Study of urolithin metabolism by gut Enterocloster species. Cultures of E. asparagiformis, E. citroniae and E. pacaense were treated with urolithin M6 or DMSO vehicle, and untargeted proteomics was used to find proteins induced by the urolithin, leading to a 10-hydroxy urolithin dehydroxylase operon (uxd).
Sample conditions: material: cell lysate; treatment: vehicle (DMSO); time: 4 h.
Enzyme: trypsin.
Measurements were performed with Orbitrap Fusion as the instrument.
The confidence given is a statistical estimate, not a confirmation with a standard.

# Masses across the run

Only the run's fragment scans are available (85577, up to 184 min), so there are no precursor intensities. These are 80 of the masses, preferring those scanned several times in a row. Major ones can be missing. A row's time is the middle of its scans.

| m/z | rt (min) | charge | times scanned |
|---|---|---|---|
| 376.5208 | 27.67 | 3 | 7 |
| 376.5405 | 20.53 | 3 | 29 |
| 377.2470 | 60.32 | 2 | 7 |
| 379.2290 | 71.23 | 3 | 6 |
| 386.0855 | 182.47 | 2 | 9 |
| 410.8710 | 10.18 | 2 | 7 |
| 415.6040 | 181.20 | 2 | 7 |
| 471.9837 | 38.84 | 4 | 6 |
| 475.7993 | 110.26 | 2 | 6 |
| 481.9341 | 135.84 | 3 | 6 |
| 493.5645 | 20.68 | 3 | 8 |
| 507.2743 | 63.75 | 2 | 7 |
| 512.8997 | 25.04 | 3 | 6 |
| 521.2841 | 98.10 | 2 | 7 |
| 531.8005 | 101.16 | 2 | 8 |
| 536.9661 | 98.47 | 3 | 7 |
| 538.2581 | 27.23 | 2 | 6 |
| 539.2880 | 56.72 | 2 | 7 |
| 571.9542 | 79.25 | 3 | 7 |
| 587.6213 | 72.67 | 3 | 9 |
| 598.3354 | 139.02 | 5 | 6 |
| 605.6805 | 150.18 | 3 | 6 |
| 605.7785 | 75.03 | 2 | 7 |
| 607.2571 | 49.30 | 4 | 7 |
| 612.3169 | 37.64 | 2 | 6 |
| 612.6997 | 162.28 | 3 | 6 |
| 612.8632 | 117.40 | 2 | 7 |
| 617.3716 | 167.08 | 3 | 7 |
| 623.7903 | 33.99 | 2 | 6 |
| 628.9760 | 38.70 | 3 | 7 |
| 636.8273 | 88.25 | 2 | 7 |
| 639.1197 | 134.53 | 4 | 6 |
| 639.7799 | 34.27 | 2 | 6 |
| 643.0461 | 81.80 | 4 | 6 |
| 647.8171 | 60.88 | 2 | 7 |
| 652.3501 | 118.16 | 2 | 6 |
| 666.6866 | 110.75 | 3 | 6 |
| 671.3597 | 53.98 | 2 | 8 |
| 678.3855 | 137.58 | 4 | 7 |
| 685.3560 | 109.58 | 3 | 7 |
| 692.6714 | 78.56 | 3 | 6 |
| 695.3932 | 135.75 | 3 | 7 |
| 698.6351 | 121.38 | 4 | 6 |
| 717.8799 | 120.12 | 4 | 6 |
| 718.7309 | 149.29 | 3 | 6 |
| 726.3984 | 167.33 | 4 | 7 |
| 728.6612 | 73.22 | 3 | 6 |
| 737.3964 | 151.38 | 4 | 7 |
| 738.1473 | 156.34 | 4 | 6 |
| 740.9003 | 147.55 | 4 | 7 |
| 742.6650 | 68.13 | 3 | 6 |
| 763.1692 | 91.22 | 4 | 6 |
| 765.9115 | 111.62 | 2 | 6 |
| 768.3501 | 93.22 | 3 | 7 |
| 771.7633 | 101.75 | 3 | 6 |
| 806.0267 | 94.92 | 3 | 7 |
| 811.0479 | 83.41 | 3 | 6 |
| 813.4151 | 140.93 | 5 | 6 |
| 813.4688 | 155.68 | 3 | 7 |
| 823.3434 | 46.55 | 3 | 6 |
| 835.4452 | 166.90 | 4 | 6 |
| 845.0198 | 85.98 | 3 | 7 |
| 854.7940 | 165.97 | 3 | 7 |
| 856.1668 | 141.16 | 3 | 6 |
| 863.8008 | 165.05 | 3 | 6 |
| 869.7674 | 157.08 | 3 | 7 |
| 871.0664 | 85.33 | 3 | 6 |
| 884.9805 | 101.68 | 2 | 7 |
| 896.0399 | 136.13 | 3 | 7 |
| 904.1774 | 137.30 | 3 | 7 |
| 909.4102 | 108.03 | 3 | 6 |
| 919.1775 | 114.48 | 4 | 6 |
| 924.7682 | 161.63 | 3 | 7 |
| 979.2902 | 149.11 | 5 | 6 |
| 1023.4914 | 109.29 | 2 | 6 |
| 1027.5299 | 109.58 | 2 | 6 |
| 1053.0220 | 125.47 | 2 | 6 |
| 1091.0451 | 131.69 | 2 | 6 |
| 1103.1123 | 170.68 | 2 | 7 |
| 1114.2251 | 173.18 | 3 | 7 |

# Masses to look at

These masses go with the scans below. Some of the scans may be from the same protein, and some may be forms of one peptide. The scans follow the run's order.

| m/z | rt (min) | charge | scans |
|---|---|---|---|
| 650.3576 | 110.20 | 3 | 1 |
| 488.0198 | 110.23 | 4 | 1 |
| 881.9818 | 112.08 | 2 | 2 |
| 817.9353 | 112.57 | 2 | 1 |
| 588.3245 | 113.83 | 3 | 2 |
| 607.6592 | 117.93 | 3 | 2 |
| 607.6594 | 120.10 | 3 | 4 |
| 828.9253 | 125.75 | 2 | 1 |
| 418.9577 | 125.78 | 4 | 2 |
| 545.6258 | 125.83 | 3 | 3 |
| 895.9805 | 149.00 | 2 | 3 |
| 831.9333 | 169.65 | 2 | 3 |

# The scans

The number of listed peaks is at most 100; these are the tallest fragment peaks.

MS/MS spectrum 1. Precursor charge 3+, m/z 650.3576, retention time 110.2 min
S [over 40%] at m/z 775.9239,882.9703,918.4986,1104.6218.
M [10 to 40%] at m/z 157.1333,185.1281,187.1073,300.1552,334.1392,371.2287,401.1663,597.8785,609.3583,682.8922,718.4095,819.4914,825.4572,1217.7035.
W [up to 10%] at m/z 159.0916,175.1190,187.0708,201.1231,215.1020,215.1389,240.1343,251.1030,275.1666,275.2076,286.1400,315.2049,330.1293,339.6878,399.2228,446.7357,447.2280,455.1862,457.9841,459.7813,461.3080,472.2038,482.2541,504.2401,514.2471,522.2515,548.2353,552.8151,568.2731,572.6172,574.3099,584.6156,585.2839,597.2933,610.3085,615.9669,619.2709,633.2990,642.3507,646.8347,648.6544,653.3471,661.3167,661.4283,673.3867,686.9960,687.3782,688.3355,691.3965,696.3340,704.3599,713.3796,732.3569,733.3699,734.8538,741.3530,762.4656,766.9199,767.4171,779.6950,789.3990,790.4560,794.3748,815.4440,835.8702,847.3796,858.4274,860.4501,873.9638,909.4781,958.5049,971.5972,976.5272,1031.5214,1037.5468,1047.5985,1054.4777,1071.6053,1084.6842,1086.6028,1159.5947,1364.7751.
Annotation: 275.2076: y2 | 461.3080: y3 | 661.4283: y5 | 762.4656: y6 | 819.4914: y7 | 459.7813: y8^2 | 1047.5985: y9 | 1104.6218: y10 | 552.8151: y10^2 | 1217.7035: y11 | 609.3583: y11^2 | 1364.7751: y12 | 682.8922: y12^2 | 718.4095: y13^2 | 775.9239: y14^2 | 825.4572: y15^2 | 882.9703: y16^2 | 918.4986: y17^2 | 185.1281: b2 | 300.1552: b3 | 399.2228: b4 | 514.2471: b5 | 585.2839: b6 | 732.3569: b7 | 1086.6028: y10-18 | 766.9199: y14-18^2 | 767.4171: y14-17^2 | 873.9638: y16-18^2 | 909.4781: y17-18^2 | 157.1333: a2 | 371.2287: a4 | 704.3599: a7 | 187.0708: internal-AD | 187.1073: internal-DV-28 | 201.1231: internal-TV | 215.1020: internal-DV | 286.1400: internal-ADV | 330.1293: internal-DVD | 334.1392: internal-DAF | 401.1663: internal-ADVD
Rank 1: LADVDAFLGEVGTTVK(cm)KK (possible) or LADVDAFLGEVGTTVKKK(cm) (unlikely)

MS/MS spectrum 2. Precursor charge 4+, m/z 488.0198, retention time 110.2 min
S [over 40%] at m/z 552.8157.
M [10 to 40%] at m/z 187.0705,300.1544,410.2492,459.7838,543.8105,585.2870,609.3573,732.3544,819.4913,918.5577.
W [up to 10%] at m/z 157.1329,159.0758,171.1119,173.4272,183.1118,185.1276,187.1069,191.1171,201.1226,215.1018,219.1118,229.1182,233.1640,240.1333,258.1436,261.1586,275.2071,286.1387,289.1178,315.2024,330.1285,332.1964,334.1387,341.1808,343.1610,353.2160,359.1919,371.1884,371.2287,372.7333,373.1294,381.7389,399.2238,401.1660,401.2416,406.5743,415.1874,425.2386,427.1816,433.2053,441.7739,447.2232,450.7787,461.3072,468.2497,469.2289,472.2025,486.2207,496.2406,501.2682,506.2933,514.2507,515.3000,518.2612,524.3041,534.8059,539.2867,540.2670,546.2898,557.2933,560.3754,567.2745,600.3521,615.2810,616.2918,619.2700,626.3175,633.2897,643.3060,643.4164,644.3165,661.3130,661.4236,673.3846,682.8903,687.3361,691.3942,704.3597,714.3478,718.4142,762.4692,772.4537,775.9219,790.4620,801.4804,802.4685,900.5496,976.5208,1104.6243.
Annotation: 275.2071: y2 | 461.3072: y3 | 560.3754: y4 | 661.4236: y5 | 762.4692: y6 | 381.7389: y6^2 | 819.4913: y7 | 410.2492: y7^2 | 918.5577: y8 | 459.7838: y8^2 | 524.3041: y9^2 | 1104.6243: y10 | 552.8157: y10^2 | 609.3573: y11^2 | 406.5743: y11^3 | 682.8903: y12^2 | 718.4142: y13^2 | 775.9219: y14^2 | 185.1276: b2 | 300.1544: b3 | 399.2238: b4 | 514.2507: b5 | 585.2870: b6 | 732.3544: b7 | 643.4164: y5-18 | 372.7333: y6-18^2 | 801.4804: y7-18 | 802.4685: y7-17 | 401.2416: y7-18^2 | 900.5496: y8-18 | 450.7787: y8-18^2 | 515.3000: y9-18^2 | 543.8105: y10-18^2 | 600.3521: y11-18^2 | 496.2406: b5-18 | 567.2745: b6-18 | 714.3478: b7-18 | 157.1329: a2 | 371.2287: a4 | 557.2933: a6 | 704.3597: a7 | 159.0758: internal-GT | 171.1119: internal-LG | 183.1118: internal-TV-18 | 187.0705: internal-AD | 187.1069: internal-DV-28 | 191.1171: internal-AF-28 | 201.1226: internal-TV | 215.1018: internal-DV | 219.1118: internal-AF | 229.1182: internal-EV | 233.1640: internal-FL-28 | 240.1333: internal-VGT-18 | 258.1436: internal-VGT | 261.1586: internal-FL | 286.1387: internal-ADV | 315.2024: internal-K(cm)K | 330.1285: internal-DVD | 332.1964: internal-AFL | 334.1387: internal-DAF | 343.1610: internal-GEVG | 359.1919: internal-VGTT | 401.1660: internal-ADVD | 433.2053: internal-VDAF | 447.2232: internal-DAFL
Rank 1: LADVDAFLGEVGTTVK(cm)KK (possible) or LADVDAFLGEVGTTVKK(cm)K (unlikely)

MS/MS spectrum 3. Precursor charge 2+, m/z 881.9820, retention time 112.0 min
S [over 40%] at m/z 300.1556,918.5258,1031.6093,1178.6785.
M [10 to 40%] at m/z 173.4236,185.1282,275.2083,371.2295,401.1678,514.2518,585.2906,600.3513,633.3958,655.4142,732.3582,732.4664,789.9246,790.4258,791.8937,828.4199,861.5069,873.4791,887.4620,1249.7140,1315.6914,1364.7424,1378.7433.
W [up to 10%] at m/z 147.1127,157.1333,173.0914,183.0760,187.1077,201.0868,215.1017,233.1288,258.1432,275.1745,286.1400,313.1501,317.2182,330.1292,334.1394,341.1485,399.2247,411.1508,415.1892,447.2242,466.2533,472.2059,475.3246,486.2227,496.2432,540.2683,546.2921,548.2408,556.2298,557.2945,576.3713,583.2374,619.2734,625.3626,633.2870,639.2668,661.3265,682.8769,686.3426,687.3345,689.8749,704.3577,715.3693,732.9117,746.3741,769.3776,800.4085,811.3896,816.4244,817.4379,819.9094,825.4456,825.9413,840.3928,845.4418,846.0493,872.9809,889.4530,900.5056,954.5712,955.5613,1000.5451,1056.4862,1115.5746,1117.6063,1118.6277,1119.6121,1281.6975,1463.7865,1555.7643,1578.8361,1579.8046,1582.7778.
Annotation: 147.1127: y1 | 275.2083: y2 | 475.3246: y4 | 576.3713: y5 | 633.3958: y6 | 732.4664: y7 | 861.5069: y8 | 918.5258: y9 | 1031.6093: y10 | 1178.6785: y11 | 1249.7140: y12 | 625.3626: y12^2 | 1364.7424: y13 | 682.8769: y13^2 | 1578.8361: y15 | 789.9246: y15^2 | 825.4456: y16^2 | 185.1282: b2 | 300.1556: b3 | 399.2247: b4 | 514.2518: b5 | 585.2906: b6 | 732.3582: b7 | 845.4418: b8 | 496.2432: b5-18 | 157.1333: a2 | 371.2295: a4 | 557.2945: a6 | 704.3577: a7 | 872.9809: prec-18^2 | 873.4791: prec-17^2 | 187.1077: internal-DV-28 | 215.1017: internal-DV | 258.1432: internal-VGT | 286.1400: internal-ADV | 330.1292: internal-DVD | 334.1394: internal-DAF | 401.1678: internal-ADVD | 447.2242: internal-DAFL | 790.4258: y15^2+i | 825.9413: y16^2+i
Rank 1: LADVDAFLGEVGTTVKK (confident)

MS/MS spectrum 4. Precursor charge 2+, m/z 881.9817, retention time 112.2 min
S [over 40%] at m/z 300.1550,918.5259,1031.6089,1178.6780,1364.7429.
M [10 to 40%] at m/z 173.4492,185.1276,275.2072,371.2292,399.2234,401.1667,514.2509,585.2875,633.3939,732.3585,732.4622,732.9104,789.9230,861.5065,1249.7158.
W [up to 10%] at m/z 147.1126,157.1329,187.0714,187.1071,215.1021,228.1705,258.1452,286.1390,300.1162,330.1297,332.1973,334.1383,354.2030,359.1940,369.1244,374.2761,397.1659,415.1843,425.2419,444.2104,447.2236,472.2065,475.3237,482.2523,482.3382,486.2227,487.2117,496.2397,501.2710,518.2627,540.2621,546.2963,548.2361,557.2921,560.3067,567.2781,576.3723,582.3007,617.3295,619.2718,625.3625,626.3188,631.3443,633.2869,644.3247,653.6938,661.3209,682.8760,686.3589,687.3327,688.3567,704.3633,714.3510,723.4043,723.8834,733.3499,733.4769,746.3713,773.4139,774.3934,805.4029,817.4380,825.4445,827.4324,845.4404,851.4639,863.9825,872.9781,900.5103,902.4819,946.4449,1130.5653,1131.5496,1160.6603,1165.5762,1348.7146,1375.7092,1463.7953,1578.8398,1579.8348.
Same precursor as scan 3 and at about the same time. Shared peaks include scan 3's y11, y12, y12^2, y13, y13^2, y15, y15^2 and y16^2.
Annotation: 147.1126: y1 | 275.2072: y2 | 374.2761: y3 | 475.3237: y4 | 576.3723: y5 | 633.3939: y6 | 732.4622: y7 | 861.5065: y8 | 918.5259: y9 | 1031.6089: y10 | 1178.6780: y11 | 1249.7158: y12 | 625.3625: y12^2 | 1364.7429: y13 | 682.8760: y13^2 | 1578.8398: y15 | 789.9230: y15^2 | 825.4445: y16^2 | 185.1276: b2 | 300.1550: b3 | 399.2234: b4 | 514.2509: b5 | 585.2875: b6 | 732.3585: b7 | 845.4404: b8 | 1130.5653: b11 | 900.5103: y9-18 | 1160.6603: y11-18 | 723.4043: y14-18^2 | 496.2397: b5-18 | 567.2781: b6-18 | 714.3510: b7-18 | 827.4324: b8-18 | 157.1329: a2 | 371.2292: a4 | 557.2921: a6 | 704.3633: a7 | 872.9781: prec-18^2 | 187.0714: internal-AD | 187.1071: internal-DV-28 | 215.1021: internal-DV | 228.1705: internal-VK | 258.1452: internal-VGT | 286.1390: internal-ADV | 330.1297: internal-DVD | 332.1973: internal-AFL | 334.1383: internal-DAF | 359.1940: internal-VGTT | 401.1667: internal-ADVD | 447.2236: internal-DAFL | 1579.8348: y15+i
Rank 1: LADVDAFLGEVGTTVKK (confident)

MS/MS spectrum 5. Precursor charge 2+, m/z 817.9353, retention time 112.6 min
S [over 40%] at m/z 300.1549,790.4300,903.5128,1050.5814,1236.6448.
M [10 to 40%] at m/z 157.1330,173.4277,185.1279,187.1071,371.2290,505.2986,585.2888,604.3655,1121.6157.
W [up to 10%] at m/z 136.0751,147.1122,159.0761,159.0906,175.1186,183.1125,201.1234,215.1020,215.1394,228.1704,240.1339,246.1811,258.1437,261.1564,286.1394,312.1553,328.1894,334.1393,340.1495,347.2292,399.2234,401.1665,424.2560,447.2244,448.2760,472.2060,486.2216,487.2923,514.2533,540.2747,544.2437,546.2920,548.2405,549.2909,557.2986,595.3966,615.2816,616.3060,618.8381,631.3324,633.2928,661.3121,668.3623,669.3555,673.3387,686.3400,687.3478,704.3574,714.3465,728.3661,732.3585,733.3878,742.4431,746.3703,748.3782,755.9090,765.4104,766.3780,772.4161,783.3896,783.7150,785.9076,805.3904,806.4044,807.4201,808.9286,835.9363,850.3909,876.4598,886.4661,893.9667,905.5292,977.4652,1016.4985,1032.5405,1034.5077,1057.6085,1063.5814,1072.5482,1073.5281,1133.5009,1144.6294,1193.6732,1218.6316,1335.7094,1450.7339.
Compared with scan 4, this peptide measures about 128.09 Da lighter. Recurring here: that scan's b2, b3, b4, b5, b6, b7 and y1. Shifted by that mass: scan 4's y3 to 246.1811 (y2 here), y4 to 347.2292 (y3 here), y5 to 448.2760 (y4 here), y6 to 505.2986 (y5 here), y7 to 604.3655 (y6 here).
Annotation: 147.1122: y1 | 246.1811: y2 | 347.2292: y3 | 448.2760: y4 | 505.2986: y5 | 604.3655: y6 | 790.4300: y8 | 903.5128: y9 | 1050.5814: y10 | 1121.6157: y11 | 1236.6448: y12 | 1335.7094: y13 | 668.3623: y13^2 | 1450.7339: y14 | 185.1279: b2 | 300.1549: b3 | 399.2234: b4 | 514.2533: b5 | 585.2888: b6 | 732.3585: b7 | 228.1704: y2-18 | 487.2923: y5-18 | 772.4161: y8-18 | 1218.6316: y12-18 | 714.3465: b7-18 | 157.1330: a2 | 371.2290: a4 | 704.3574: a7 | 808.9286: prec-18^2 | 159.0761: internal-GT | 183.1125: internal-TV-18 | 187.1071: internal-DV-28 | 201.1234: internal-TV | 215.1020: internal-DV | 240.1339: internal-VGT-18 | 258.1437: internal-VGT | 286.1394: internal-ADV | 334.1393: internal-DAF | 401.1665: internal-ADVD | 447.2244: internal-DAFL
Rank 1: LADVDAFLGEVGTTVK (confident)

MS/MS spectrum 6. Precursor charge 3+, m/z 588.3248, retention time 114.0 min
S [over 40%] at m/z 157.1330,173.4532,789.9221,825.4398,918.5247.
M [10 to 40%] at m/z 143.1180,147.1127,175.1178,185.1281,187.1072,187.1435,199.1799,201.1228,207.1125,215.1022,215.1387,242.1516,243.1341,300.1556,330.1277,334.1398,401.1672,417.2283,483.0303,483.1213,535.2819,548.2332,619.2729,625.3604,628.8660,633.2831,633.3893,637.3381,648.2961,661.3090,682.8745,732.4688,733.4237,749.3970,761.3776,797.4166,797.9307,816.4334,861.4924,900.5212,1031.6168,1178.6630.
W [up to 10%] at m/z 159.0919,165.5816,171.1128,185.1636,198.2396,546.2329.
The same neutral mass as scan 3, at another charge, but 2 min later. Shared peaks include that scan's y1, y6, y9, y10, y12^2, y13^2, y15^2 and y16^2.
Annotation: 147.1127: y1 | 633.3893: y6 | 918.5247: y9 | 1031.6168: y10 | 625.3604: y12^2 | 682.8745: y13^2 | 789.9221: y15^2 | 825.4398: y16^2 | 185.1281: b2 | 300.1556: b3 | 900.5212: y9-18 | 816.4334: y16-18^2 | 157.1330: a2 | 143.1180: internal-LG-28 | 171.1128: internal-LG | 187.1072: internal-DV-28 | 201.1228: internal-TV | 215.1022: internal-DV | 330.1277: internal-DVD | 334.1398: internal-DAF | 401.1672: internal-ADVD
Rank 1: LADVDAFLGEVGTTVKK (confident)

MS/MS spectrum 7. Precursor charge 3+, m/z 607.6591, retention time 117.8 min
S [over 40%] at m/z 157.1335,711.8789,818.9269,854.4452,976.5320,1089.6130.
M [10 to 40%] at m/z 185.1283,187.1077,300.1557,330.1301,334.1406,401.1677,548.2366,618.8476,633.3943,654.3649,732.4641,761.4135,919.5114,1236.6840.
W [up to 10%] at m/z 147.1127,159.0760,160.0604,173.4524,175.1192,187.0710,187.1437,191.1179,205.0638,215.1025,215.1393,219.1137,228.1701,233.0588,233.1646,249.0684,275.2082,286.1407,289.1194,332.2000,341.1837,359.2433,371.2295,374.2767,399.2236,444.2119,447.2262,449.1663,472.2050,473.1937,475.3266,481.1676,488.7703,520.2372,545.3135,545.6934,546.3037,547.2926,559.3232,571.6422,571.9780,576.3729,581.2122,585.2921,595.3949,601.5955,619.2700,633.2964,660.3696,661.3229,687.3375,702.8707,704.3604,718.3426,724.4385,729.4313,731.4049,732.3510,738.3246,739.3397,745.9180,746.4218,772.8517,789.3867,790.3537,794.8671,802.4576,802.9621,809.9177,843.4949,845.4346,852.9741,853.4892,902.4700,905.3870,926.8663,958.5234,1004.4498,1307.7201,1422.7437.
Annotation: -
Rank 1: no peptide assigned

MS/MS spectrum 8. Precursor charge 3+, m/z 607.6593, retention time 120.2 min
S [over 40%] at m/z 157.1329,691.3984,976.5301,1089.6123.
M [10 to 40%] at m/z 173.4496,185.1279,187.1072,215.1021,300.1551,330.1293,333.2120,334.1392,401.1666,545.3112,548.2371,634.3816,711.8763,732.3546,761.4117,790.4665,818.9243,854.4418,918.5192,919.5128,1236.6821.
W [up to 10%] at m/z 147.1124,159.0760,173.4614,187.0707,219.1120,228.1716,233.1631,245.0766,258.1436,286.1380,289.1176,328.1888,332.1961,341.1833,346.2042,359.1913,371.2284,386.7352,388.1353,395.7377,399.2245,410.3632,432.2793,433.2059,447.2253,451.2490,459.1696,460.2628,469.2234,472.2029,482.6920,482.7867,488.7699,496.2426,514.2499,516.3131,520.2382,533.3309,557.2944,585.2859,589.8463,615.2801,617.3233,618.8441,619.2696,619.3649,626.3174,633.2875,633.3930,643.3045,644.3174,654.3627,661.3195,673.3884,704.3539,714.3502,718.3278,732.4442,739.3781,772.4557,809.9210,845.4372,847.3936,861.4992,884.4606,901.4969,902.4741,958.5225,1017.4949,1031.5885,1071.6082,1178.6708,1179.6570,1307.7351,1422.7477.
Against scan 6, the neutral mass is about 58.00 Da heavier. Shared peaks include scan 6's b2, b3 and y1. Moved by the same mass, divided by the ion's charge: scan 6's y6 to 691.3984, y9 to 976.5301, y10 to 1089.6123, y12^2 to 654.3627, y13^2 to 711.8763.
Annotation: 147.1124: y1 | 333.2120: y2 | 432.2793: y3 | 533.3309: y4 | 634.3816: y5 | 691.3984: y6 | 346.2042: y6^2 | 790.4665: y7 | 395.7377: y7^2 | 919.5128: y8 | 460.2628: y8^2 | 976.5301: y9 | 488.7699: y9^2 | 1089.6123: y10 | 545.3112: y10^2 | 1236.6821: y11 | 618.8441: y11^2 | 654.3627: y12^2 | 1422.7477: y13 | 711.8763: y13^2 | 761.4117: y14^2 | 818.9243: y15^2 | 854.4418: y16^2 | 185.1279: b2 | 300.1551: b3 | 399.2245: b4 | 514.2499: b5 | 585.2859: b6 | 732.3546: b7 | 845.4372: b8 | 673.3884: y6-18 | 772.4557: y7-18 | 386.7352: y7-18^2 | 901.4969: y8-18 | 451.2490: y8-18^2 | 958.5225: y9-18 | 1071.6082: y10-18 | 809.9210: y15-18^2 | 496.2426: b5-18 | 714.3502: b7-18 | 157.1329: a2 | 371.2284: a4 | 557.2944: a6 | 159.0760: internal-GT | 187.0707: internal-AD | 187.1072: internal-DV-28 | 215.1021: internal-DV | 219.1120: internal-AF | 258.1436: internal-VGT | 286.1380: internal-ADV | 330.1293: internal-DVD | 332.1961: internal-AFL | 334.1392: internal-DAF | 359.1913: internal-VGTT | 401.1666: internal-ADVD | 433.2059: internal-VDAF | 447.2253: internal-DAFL
Rank 1: LADVDAFLGEVGTTVK(cm)K (likely) or LADVDAFLGEVGTTVKK(cm) (unlikely)

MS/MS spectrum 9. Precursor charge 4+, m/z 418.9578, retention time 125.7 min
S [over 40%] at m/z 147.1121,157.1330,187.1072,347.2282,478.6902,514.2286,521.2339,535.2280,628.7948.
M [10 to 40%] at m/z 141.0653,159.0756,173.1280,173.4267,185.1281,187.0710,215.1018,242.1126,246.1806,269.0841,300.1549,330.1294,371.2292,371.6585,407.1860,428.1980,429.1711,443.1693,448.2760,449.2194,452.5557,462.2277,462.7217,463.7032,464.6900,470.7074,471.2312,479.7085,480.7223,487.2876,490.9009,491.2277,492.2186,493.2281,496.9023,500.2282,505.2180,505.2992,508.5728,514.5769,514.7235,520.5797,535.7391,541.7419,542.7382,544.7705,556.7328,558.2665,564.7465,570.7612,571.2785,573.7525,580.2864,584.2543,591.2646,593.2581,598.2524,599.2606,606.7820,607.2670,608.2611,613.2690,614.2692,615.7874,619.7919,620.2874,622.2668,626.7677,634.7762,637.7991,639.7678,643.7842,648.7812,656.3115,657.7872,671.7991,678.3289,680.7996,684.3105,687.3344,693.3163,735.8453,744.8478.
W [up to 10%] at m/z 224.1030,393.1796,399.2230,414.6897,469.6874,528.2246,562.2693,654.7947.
Against scan 5, this peptide measures about 37.95 Da heavier. Recurring here: scan 5's b2, b3, b4, y1, y2, y3, y4 and y5. Shifted by that mass, divided by the ion's charge: that scan's y13^2 to 687.3344.
Annotation: 147.1121: y1 | 246.1806: y2 | 347.2282: y3 | 448.2760: y4 | 505.2992: y5 | 414.6897: y8^2 | 471.2312: y9^2 | 544.7705: y10^2 | 580.2864: y11^2 | 637.7991: y12^2 | 687.3344: y13^2 | 744.8478: y14^2 | 185.1281: b2 | 300.1549: b3 | 399.2230: b4 | 487.2876: y5-18 | 462.2277: y9-18^2 | 462.7217: y9-17^2 | 571.2785: y11-18^2 | 628.7948: y12-18^2 | 678.3289: y13-18^2 | 735.8453: y14-18^2 | 157.1330: a2 | 371.2292: a4 | 330.1294: internal-DVD
Rank 1: LADVDAFLGEVGTTVK with a calcium ion in place of two protons (+37.947 Da); the site is not settled (probable)

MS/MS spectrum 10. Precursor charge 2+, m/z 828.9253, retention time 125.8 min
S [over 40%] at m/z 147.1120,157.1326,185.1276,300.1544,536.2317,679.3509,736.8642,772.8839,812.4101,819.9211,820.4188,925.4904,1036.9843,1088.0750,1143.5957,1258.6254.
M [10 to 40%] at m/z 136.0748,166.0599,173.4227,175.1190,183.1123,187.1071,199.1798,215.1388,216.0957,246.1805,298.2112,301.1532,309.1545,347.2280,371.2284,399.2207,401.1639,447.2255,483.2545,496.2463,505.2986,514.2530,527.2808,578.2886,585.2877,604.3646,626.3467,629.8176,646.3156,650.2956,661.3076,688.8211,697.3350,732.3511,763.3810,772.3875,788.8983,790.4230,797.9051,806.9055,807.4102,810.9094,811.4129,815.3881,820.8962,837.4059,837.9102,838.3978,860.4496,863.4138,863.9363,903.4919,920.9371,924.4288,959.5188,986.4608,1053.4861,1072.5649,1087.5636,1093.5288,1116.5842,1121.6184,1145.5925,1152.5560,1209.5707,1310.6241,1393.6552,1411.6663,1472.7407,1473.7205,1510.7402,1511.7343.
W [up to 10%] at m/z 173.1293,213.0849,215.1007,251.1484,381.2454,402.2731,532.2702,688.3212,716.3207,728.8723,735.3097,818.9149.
Relative to scan 5, the neutral mass is about 21.98 Da heavier. Recurring here: scan 5's b5, b6, b7, y1, y2, y3, y5 and y6. Moved by the same mass: that scan's y8 to 812.4101, y9 to 925.4904, y10 to 1072.5649, y11 to 1143.5957, y12 to 1258.6254.
Annotation: 147.1120: y1 | 246.1805: y2 | 347.2280: y3 | 505.2986: y5 | 604.3646: y6 | 812.4101: y8 | 925.4904: y9 | 1072.5649: y10 | 1143.5957: y11 | 1258.6254: y12 | 629.8176: y12^2 | 679.3509: y13^2 | 1472.7407: y14 | 736.8642: y14^2 | 772.3875: y15^2 | 185.1276: b2 | 300.1544: b3 | 399.2207: b4 | 514.2530: b5 | 585.2877: b6 | 732.3511: b7 | 1053.4861: b10 | 1152.5560: b11 | 1209.5707: b12 | 1310.6241: b13 | 1411.6663: b14 | 1510.7402: b15 | 763.3810: y15-18^2 | 496.2463: b5-18 | 1393.6552: b14-18 | 157.1326: a2 | 371.2284: a4 | 819.9211: prec-18^2 | 820.4188: prec-17^2 | 187.1071: internal-DV-28 | 215.1007: internal-DV | 401.1639: internal-ADVD | 447.2255: internal-DAFL | 772.8839: y15^2+i | 1511.7343: b15+i
Rank 1: LADVDAFLGEVGTTVK + a sodium ion in place of a proton (+21.982 Da) (site open) (probable)

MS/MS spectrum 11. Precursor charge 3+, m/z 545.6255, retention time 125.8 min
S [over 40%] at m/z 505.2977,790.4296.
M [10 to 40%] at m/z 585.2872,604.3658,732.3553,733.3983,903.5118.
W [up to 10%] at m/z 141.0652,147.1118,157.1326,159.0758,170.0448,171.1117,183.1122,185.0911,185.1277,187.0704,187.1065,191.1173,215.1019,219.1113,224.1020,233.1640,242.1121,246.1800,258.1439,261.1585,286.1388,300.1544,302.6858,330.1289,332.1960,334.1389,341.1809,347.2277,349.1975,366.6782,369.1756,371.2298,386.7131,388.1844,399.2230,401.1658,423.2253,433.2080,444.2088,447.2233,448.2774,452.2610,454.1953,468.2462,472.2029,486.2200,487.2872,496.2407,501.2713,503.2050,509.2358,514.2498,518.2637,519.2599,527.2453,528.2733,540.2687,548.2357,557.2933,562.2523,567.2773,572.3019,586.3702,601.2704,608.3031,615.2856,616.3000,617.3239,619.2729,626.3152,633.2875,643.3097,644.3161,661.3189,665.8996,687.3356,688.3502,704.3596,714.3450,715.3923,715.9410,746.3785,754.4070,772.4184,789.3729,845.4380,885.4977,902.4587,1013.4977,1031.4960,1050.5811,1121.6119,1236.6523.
Same neutral mass as scan 5, in a different charge state, but 13 min later. The peaks in common include scan 5's y4, y5, y6, y8, y9, y10, y11 and y12.
Annotation: 147.1118: y1 | 246.1800: y2 | 347.2277: y3 | 448.2774: y4 | 505.2977: y5 | 604.3658: y6 | 302.6858: y6^2 | 790.4296: y8 | 903.5118: y9 | 452.2610: y9^2 | 1050.5811: y10 | 1121.6119: y11 | 1236.6523: y12 | 185.1277: b2 | 300.1544: b3 | 399.2230: b4 | 514.2498: b5 | 585.2872: b6 | 732.3553: b7 | 845.4380: b8 | 902.4587: b9 | 1031.4960: b10 | 487.2872: y5-18 | 715.3923: y7-18 | 772.4184: y8-18 | 386.7131: y8-18^2 | 885.4977: y9-18 | 496.2407: b5-18 | 567.2773: b6-18 | 714.3450: b7-18 | 1013.4977: b10-18 | 157.1326: a2 | 371.2298: a4 | 557.2933: a6 | 704.3596: a7 | 141.0652: internal-GT-18 | 159.0758: internal-GT | 171.1117: internal-LG | 187.0704: internal-AD | 187.1065: internal-DV-28 | 191.1173: internal-AF-28 | 215.1019: internal-DV | 219.1113: internal-AF | 233.1640: internal-FL-28 | 258.1439: internal-VGT | 261.1585: internal-FL | 286.1388: internal-ADV | 330.1289: internal-DVD | 332.1960: internal-AFL | 334.1389: internal-DAF | 401.1658: internal-ADVD | 433.2080: internal-VDAF | 447.2233: internal-DAFL
Rank 1: LADVDAFLGEVGTTVK (confident)

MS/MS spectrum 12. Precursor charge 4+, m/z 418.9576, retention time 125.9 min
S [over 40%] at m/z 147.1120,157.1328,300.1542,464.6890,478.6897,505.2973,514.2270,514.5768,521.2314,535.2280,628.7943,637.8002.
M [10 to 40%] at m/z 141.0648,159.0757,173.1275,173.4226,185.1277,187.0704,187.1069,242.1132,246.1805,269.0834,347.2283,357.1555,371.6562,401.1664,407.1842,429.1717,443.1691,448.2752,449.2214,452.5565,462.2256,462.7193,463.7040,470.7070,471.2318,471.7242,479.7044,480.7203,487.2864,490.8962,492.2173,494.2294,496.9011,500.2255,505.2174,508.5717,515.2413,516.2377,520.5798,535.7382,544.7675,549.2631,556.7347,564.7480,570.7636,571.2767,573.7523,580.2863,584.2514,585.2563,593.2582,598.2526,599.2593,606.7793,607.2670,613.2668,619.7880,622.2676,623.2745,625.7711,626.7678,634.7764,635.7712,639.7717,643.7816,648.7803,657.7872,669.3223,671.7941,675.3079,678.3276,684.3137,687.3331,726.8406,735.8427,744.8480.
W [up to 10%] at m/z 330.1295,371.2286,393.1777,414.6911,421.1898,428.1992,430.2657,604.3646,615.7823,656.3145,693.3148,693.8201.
Same precursor as scan 9 and at about the same time. Shared peaks include that scan's y5, y8^2, y9^2, y10^2, y11^2, y12^2, y13^2 and y14^2.
Annotation: 147.1120: y1 | 246.1805: y2 | 347.2283: y3 | 448.2752: y4 | 505.2973: y5 | 604.3646: y6 | 414.6911: y8^2 | 471.2318: y9^2 | 544.7675: y10^2 | 580.2863: y11^2 | 637.8002: y12^2 | 687.3331: y13^2 | 744.8480: y14^2 | 185.1277: b2 | 300.1542: b3 | 430.2657: y4-18 | 487.2864: y5-18 | 462.2256: y9-18^2 | 462.7193: y9-17^2 | 571.2767: y11-18^2 | 628.7943: y12-18^2 | 678.3276: y13-18^2 | 735.8427: y14-18^2 | 157.1328: a2 | 330.1295: internal-DVD | 401.1664: internal-ADVD
Rank 1: LADVDAFLGEVGTTVK, carrying a calcium ion in place of two protons (+37.947 Da) at an undetermined site (probable)

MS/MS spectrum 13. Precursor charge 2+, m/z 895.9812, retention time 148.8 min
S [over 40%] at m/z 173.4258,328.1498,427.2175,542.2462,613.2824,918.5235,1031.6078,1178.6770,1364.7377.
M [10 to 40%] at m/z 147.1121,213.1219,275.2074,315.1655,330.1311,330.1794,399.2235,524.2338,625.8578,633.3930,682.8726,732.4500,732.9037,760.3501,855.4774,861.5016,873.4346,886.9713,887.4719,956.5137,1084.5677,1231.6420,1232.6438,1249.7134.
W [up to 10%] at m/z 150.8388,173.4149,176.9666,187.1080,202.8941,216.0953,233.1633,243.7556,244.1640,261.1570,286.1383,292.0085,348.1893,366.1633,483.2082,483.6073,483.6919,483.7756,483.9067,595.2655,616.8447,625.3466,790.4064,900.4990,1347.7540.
Relative to scan 6, the neutral mass is about 28.00 Da heavier. Shared peaks include scan 6's y1, y6, y9, y10 and y13^2. Moved by the same mass: scan 6's b2 to 213.1219, b3 to 328.1498.
Annotation: 147.1121: y1 | 275.2074: y2 | 633.3930: y6 | 861.5016: y8 | 918.5235: y9 | 1031.6078: y10 | 1178.6770: y11 | 1249.7134: y12 | 1364.7377: y13 | 682.8726: y13^2 | 213.1219: b2 | 328.1498: b3 | 427.2175: b4 | 542.2462: b5 | 613.2824: b6 | 760.3501: b7 | 873.4346: b8 | 616.8447: y12-17^2 | 524.2338: b5-18 | 595.2655: b6-18 | 399.2235: a4 | 886.9713: prec-18^2 | 887.4719: prec-17^2 | 233.1633: internal-FL-28 | 261.1570: internal-FL | 286.1383: internal-ADV | 330.1311: internal-DVD
Rank 1: (fo)-LADVDAFLGEVGTTVKK (probable)

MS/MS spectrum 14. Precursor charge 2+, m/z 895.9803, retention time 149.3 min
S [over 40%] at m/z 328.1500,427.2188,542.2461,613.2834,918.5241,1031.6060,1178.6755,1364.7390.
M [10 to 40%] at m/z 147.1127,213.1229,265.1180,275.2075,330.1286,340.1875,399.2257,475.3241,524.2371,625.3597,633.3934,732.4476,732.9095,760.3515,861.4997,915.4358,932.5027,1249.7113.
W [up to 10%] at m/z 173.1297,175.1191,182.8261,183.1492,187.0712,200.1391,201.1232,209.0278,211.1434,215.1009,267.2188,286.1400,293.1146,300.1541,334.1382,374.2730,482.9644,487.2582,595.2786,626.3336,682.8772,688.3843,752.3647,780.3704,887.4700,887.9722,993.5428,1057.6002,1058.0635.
Same precursor as scan 13 and at about the same time. Recurring here: that scan's y6, y8, y9, y10, y11, y12, y13 and y13^2.
Annotation: 147.1127: y1 | 275.2075: y2 | 374.2730: y3 | 475.3241: y4 | 633.3934: y6 | 861.4997: y8 | 918.5241: y9 | 1031.6060: y10 | 1178.6755: y11 | 1249.7113: y12 | 625.3597: y12^2 | 1364.7390: y13 | 682.8772: y13^2 | 213.1229: b2 | 328.1500: b3 | 427.2188: b4 | 542.2461: b5 | 613.2834: b6 | 760.3515: b7 | 524.2371: b5-18 | 595.2786: b6-18 | 300.1541: a3 | 399.2257: a4 | 887.4700: prec-17^2 | 173.1297: internal-TV-28 | 187.0712: internal-AD | 201.1232: internal-TV | 215.1009: internal-DV | 286.1400: internal-ADV | 330.1286: internal-DVD | 334.1382: internal-DAF | 887.9722: prec-17^2+i
Rank 1: (fo)-LADVDAFLGEVGTTVKK (probable)

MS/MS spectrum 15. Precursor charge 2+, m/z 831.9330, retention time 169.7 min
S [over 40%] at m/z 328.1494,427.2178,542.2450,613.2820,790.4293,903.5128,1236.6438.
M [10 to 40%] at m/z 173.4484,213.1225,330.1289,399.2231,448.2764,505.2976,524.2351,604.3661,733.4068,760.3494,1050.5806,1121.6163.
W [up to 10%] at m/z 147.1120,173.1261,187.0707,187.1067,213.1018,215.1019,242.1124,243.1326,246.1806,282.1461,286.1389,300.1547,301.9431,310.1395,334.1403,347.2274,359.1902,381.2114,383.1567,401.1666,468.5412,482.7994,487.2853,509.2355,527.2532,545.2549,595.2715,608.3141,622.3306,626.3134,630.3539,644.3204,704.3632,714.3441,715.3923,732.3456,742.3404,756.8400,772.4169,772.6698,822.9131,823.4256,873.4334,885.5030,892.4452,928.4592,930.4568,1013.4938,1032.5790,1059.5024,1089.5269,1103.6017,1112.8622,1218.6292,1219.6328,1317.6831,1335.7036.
Relative to scan 5, this peptide measures about 28.00 Da heavier. Recurring here: that scan's y5, y6, y8, y9, y10, y11, y12 and y13. Shifted by that mass: scan 5's b2 to 213.1225, b3 to 328.1494, b4 to 427.2178, b5 to 542.2450, b6 to 613.2820.
Annotation: 147.1120: y1 | 246.1806: y2 | 347.2274: y3 | 448.2764: y4 | 505.2976: y5 | 604.3661: y6 | 733.4068: y7 | 790.4293: y8 | 903.5128: y9 | 1050.5806: y10 | 1121.6163: y11 | 1236.6438: y12 | 1335.7036: y13 | 213.1225: b2 | 328.1494: b3 | 427.2178: b4 | 542.2450: b5 | 613.2820: b6 | 760.3494: b7 | 873.4334: b8 | 930.4568: b9 | 1059.5024: b10 | 487.2853: y5-18 | 715.3923: y7-18 | 772.4169: y8-18 | 885.5030: y9-18 | 1032.5790: y10-18 | 1103.6017: y11-18 | 1218.6292: y12-18 | 310.1395: b3-18 | 524.2351: b5-18 | 595.2715: b6-18 | 742.3404: b7-18 | 300.1547: a3 | 399.2231: a4 | 823.4256: prec-17^2 | 187.0707: internal-AD | 187.1067: internal-DV-28 | 215.1019: internal-DV | 286.1389: internal-ADV | 330.1289: internal-DVD | 334.1403: internal-DAF | 359.1902: internal-VGTT | 401.1666: internal-ADVD | 1219.6328: y12-18+i
Rank 1: (fo)-LADVDAFLGEVGTTVK (probable)

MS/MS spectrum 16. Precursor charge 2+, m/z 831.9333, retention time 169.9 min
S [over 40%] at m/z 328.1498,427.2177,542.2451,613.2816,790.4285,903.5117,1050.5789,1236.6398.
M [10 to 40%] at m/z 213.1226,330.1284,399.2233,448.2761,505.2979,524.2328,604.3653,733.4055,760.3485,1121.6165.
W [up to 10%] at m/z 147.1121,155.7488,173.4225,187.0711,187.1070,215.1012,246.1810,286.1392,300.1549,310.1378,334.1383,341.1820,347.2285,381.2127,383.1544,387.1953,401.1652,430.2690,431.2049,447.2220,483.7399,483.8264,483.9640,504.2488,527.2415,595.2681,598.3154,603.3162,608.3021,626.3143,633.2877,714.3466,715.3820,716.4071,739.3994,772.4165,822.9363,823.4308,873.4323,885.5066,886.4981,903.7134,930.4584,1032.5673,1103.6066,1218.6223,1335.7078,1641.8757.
The same precursor as scan 15 and at about the same time. Shared peaks include that scan's y6, y7, y8, y9, y10, y11, y12 and y13.
Annotation: 147.1121: y1 | 246.1810: y2 | 347.2285: y3 | 448.2761: y4 | 505.2979: y5 | 604.3653: y6 | 733.4055: y7 | 790.4285: y8 | 903.5117: y9 | 1050.5789: y10 | 1121.6165: y11 | 1236.6398: y12 | 1335.7078: y13 | 213.1226: b2 | 328.1498: b3 | 427.2177: b4 | 542.2451: b5 | 613.2816: b6 | 760.3485: b7 | 873.4323: b8 | 930.4584: b9 | 430.2690: y4-18 | 772.4165: y8-18 | 885.5066: y9-18 | 1032.5673: y10-18 | 1103.6066: y11-18 | 1218.6223: y12-18 | 310.1378: b3-18 | 524.2328: b5-18 | 595.2681: b6-18 | 300.1549: a3 | 399.2233: a4 | 187.0711: internal-AD | 187.1070: internal-DV-28 | 215.1012: internal-DV | 286.1392: internal-ADV | 330.1284: internal-DVD | 334.1383: internal-DAF | 401.1652: internal-ADVD | 447.2220: internal-DAFL
Rank 1: (fo)-LADVDAFLGEVGTTVK (probable)

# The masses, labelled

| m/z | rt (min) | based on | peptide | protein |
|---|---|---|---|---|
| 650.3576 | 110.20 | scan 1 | LADVDAFLGEVGTTVK(cm)KK (uncertain) | Glucan-binding YG repeat protein (A0ABV2FXG7), if the peptide is right |
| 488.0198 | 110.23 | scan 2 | LADVDAFLGEVGTTVK(cm)KK (uncertain) | Glucan-binding YG repeat protein (A0ABV2FXG7), if the peptide is right |
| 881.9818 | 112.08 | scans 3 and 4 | LADVDAFLGEVGTTVKK | Glucan-binding YG repeat protein (A0ABV2FXG7) |
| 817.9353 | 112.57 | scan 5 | LADVDAFLGEVGTTVK | Glucan-binding YG repeat protein (A0ABV2FXG7) |
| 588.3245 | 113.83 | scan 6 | LADVDAFLGEVGTTVKK | Glucan-binding YG repeat protein (A0ABV2FXG7) |
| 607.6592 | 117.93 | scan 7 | unknown | - |
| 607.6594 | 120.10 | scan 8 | LADVDAFLGEVGTTVK(cm)K (uncertain) | Glucan-binding YG repeat protein (A0ABV2FXG7), if the peptide is right |
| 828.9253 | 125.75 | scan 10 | LADVDAFLGEVGTTVK + a sodium ion in place of a proton (+21.982 Da) (site open) | Glucan-binding YG repeat protein (A0ABV2FXG7) |
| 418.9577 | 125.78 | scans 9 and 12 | LADVDAFLGEVGTTVK, carrying a calcium ion in place of two protons (+37.947 Da) at an undetermined site | Glucan-binding YG repeat protein (A0ABV2FXG7) |
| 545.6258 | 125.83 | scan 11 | LADVDAFLGEVGTTVK | Glucan-binding YG repeat protein (A0ABV2FXG7) |
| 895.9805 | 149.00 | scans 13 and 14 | (fo)-LADVDAFLGEVGTTVKK | Glucan-binding YG repeat protein (A0ABV2FXG7) |
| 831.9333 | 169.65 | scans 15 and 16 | (fo)-LADVDAFLGEVGTTVK | Glucan-binding YG repeat protein (A0ABV2FXG7) |

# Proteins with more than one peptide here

- Scans 3, 4, 5, 6, 9, 10, 11, 12, 13, 14, 15 and 16: 2 peptides of Glucan-binding YG repeat protein (ABID13_002364, A0ABV2FXG7, Enterocloster citroniae). These scans cover residues 485-501 of its 583 residues. Scans 1, 2 and 8 may belong here too.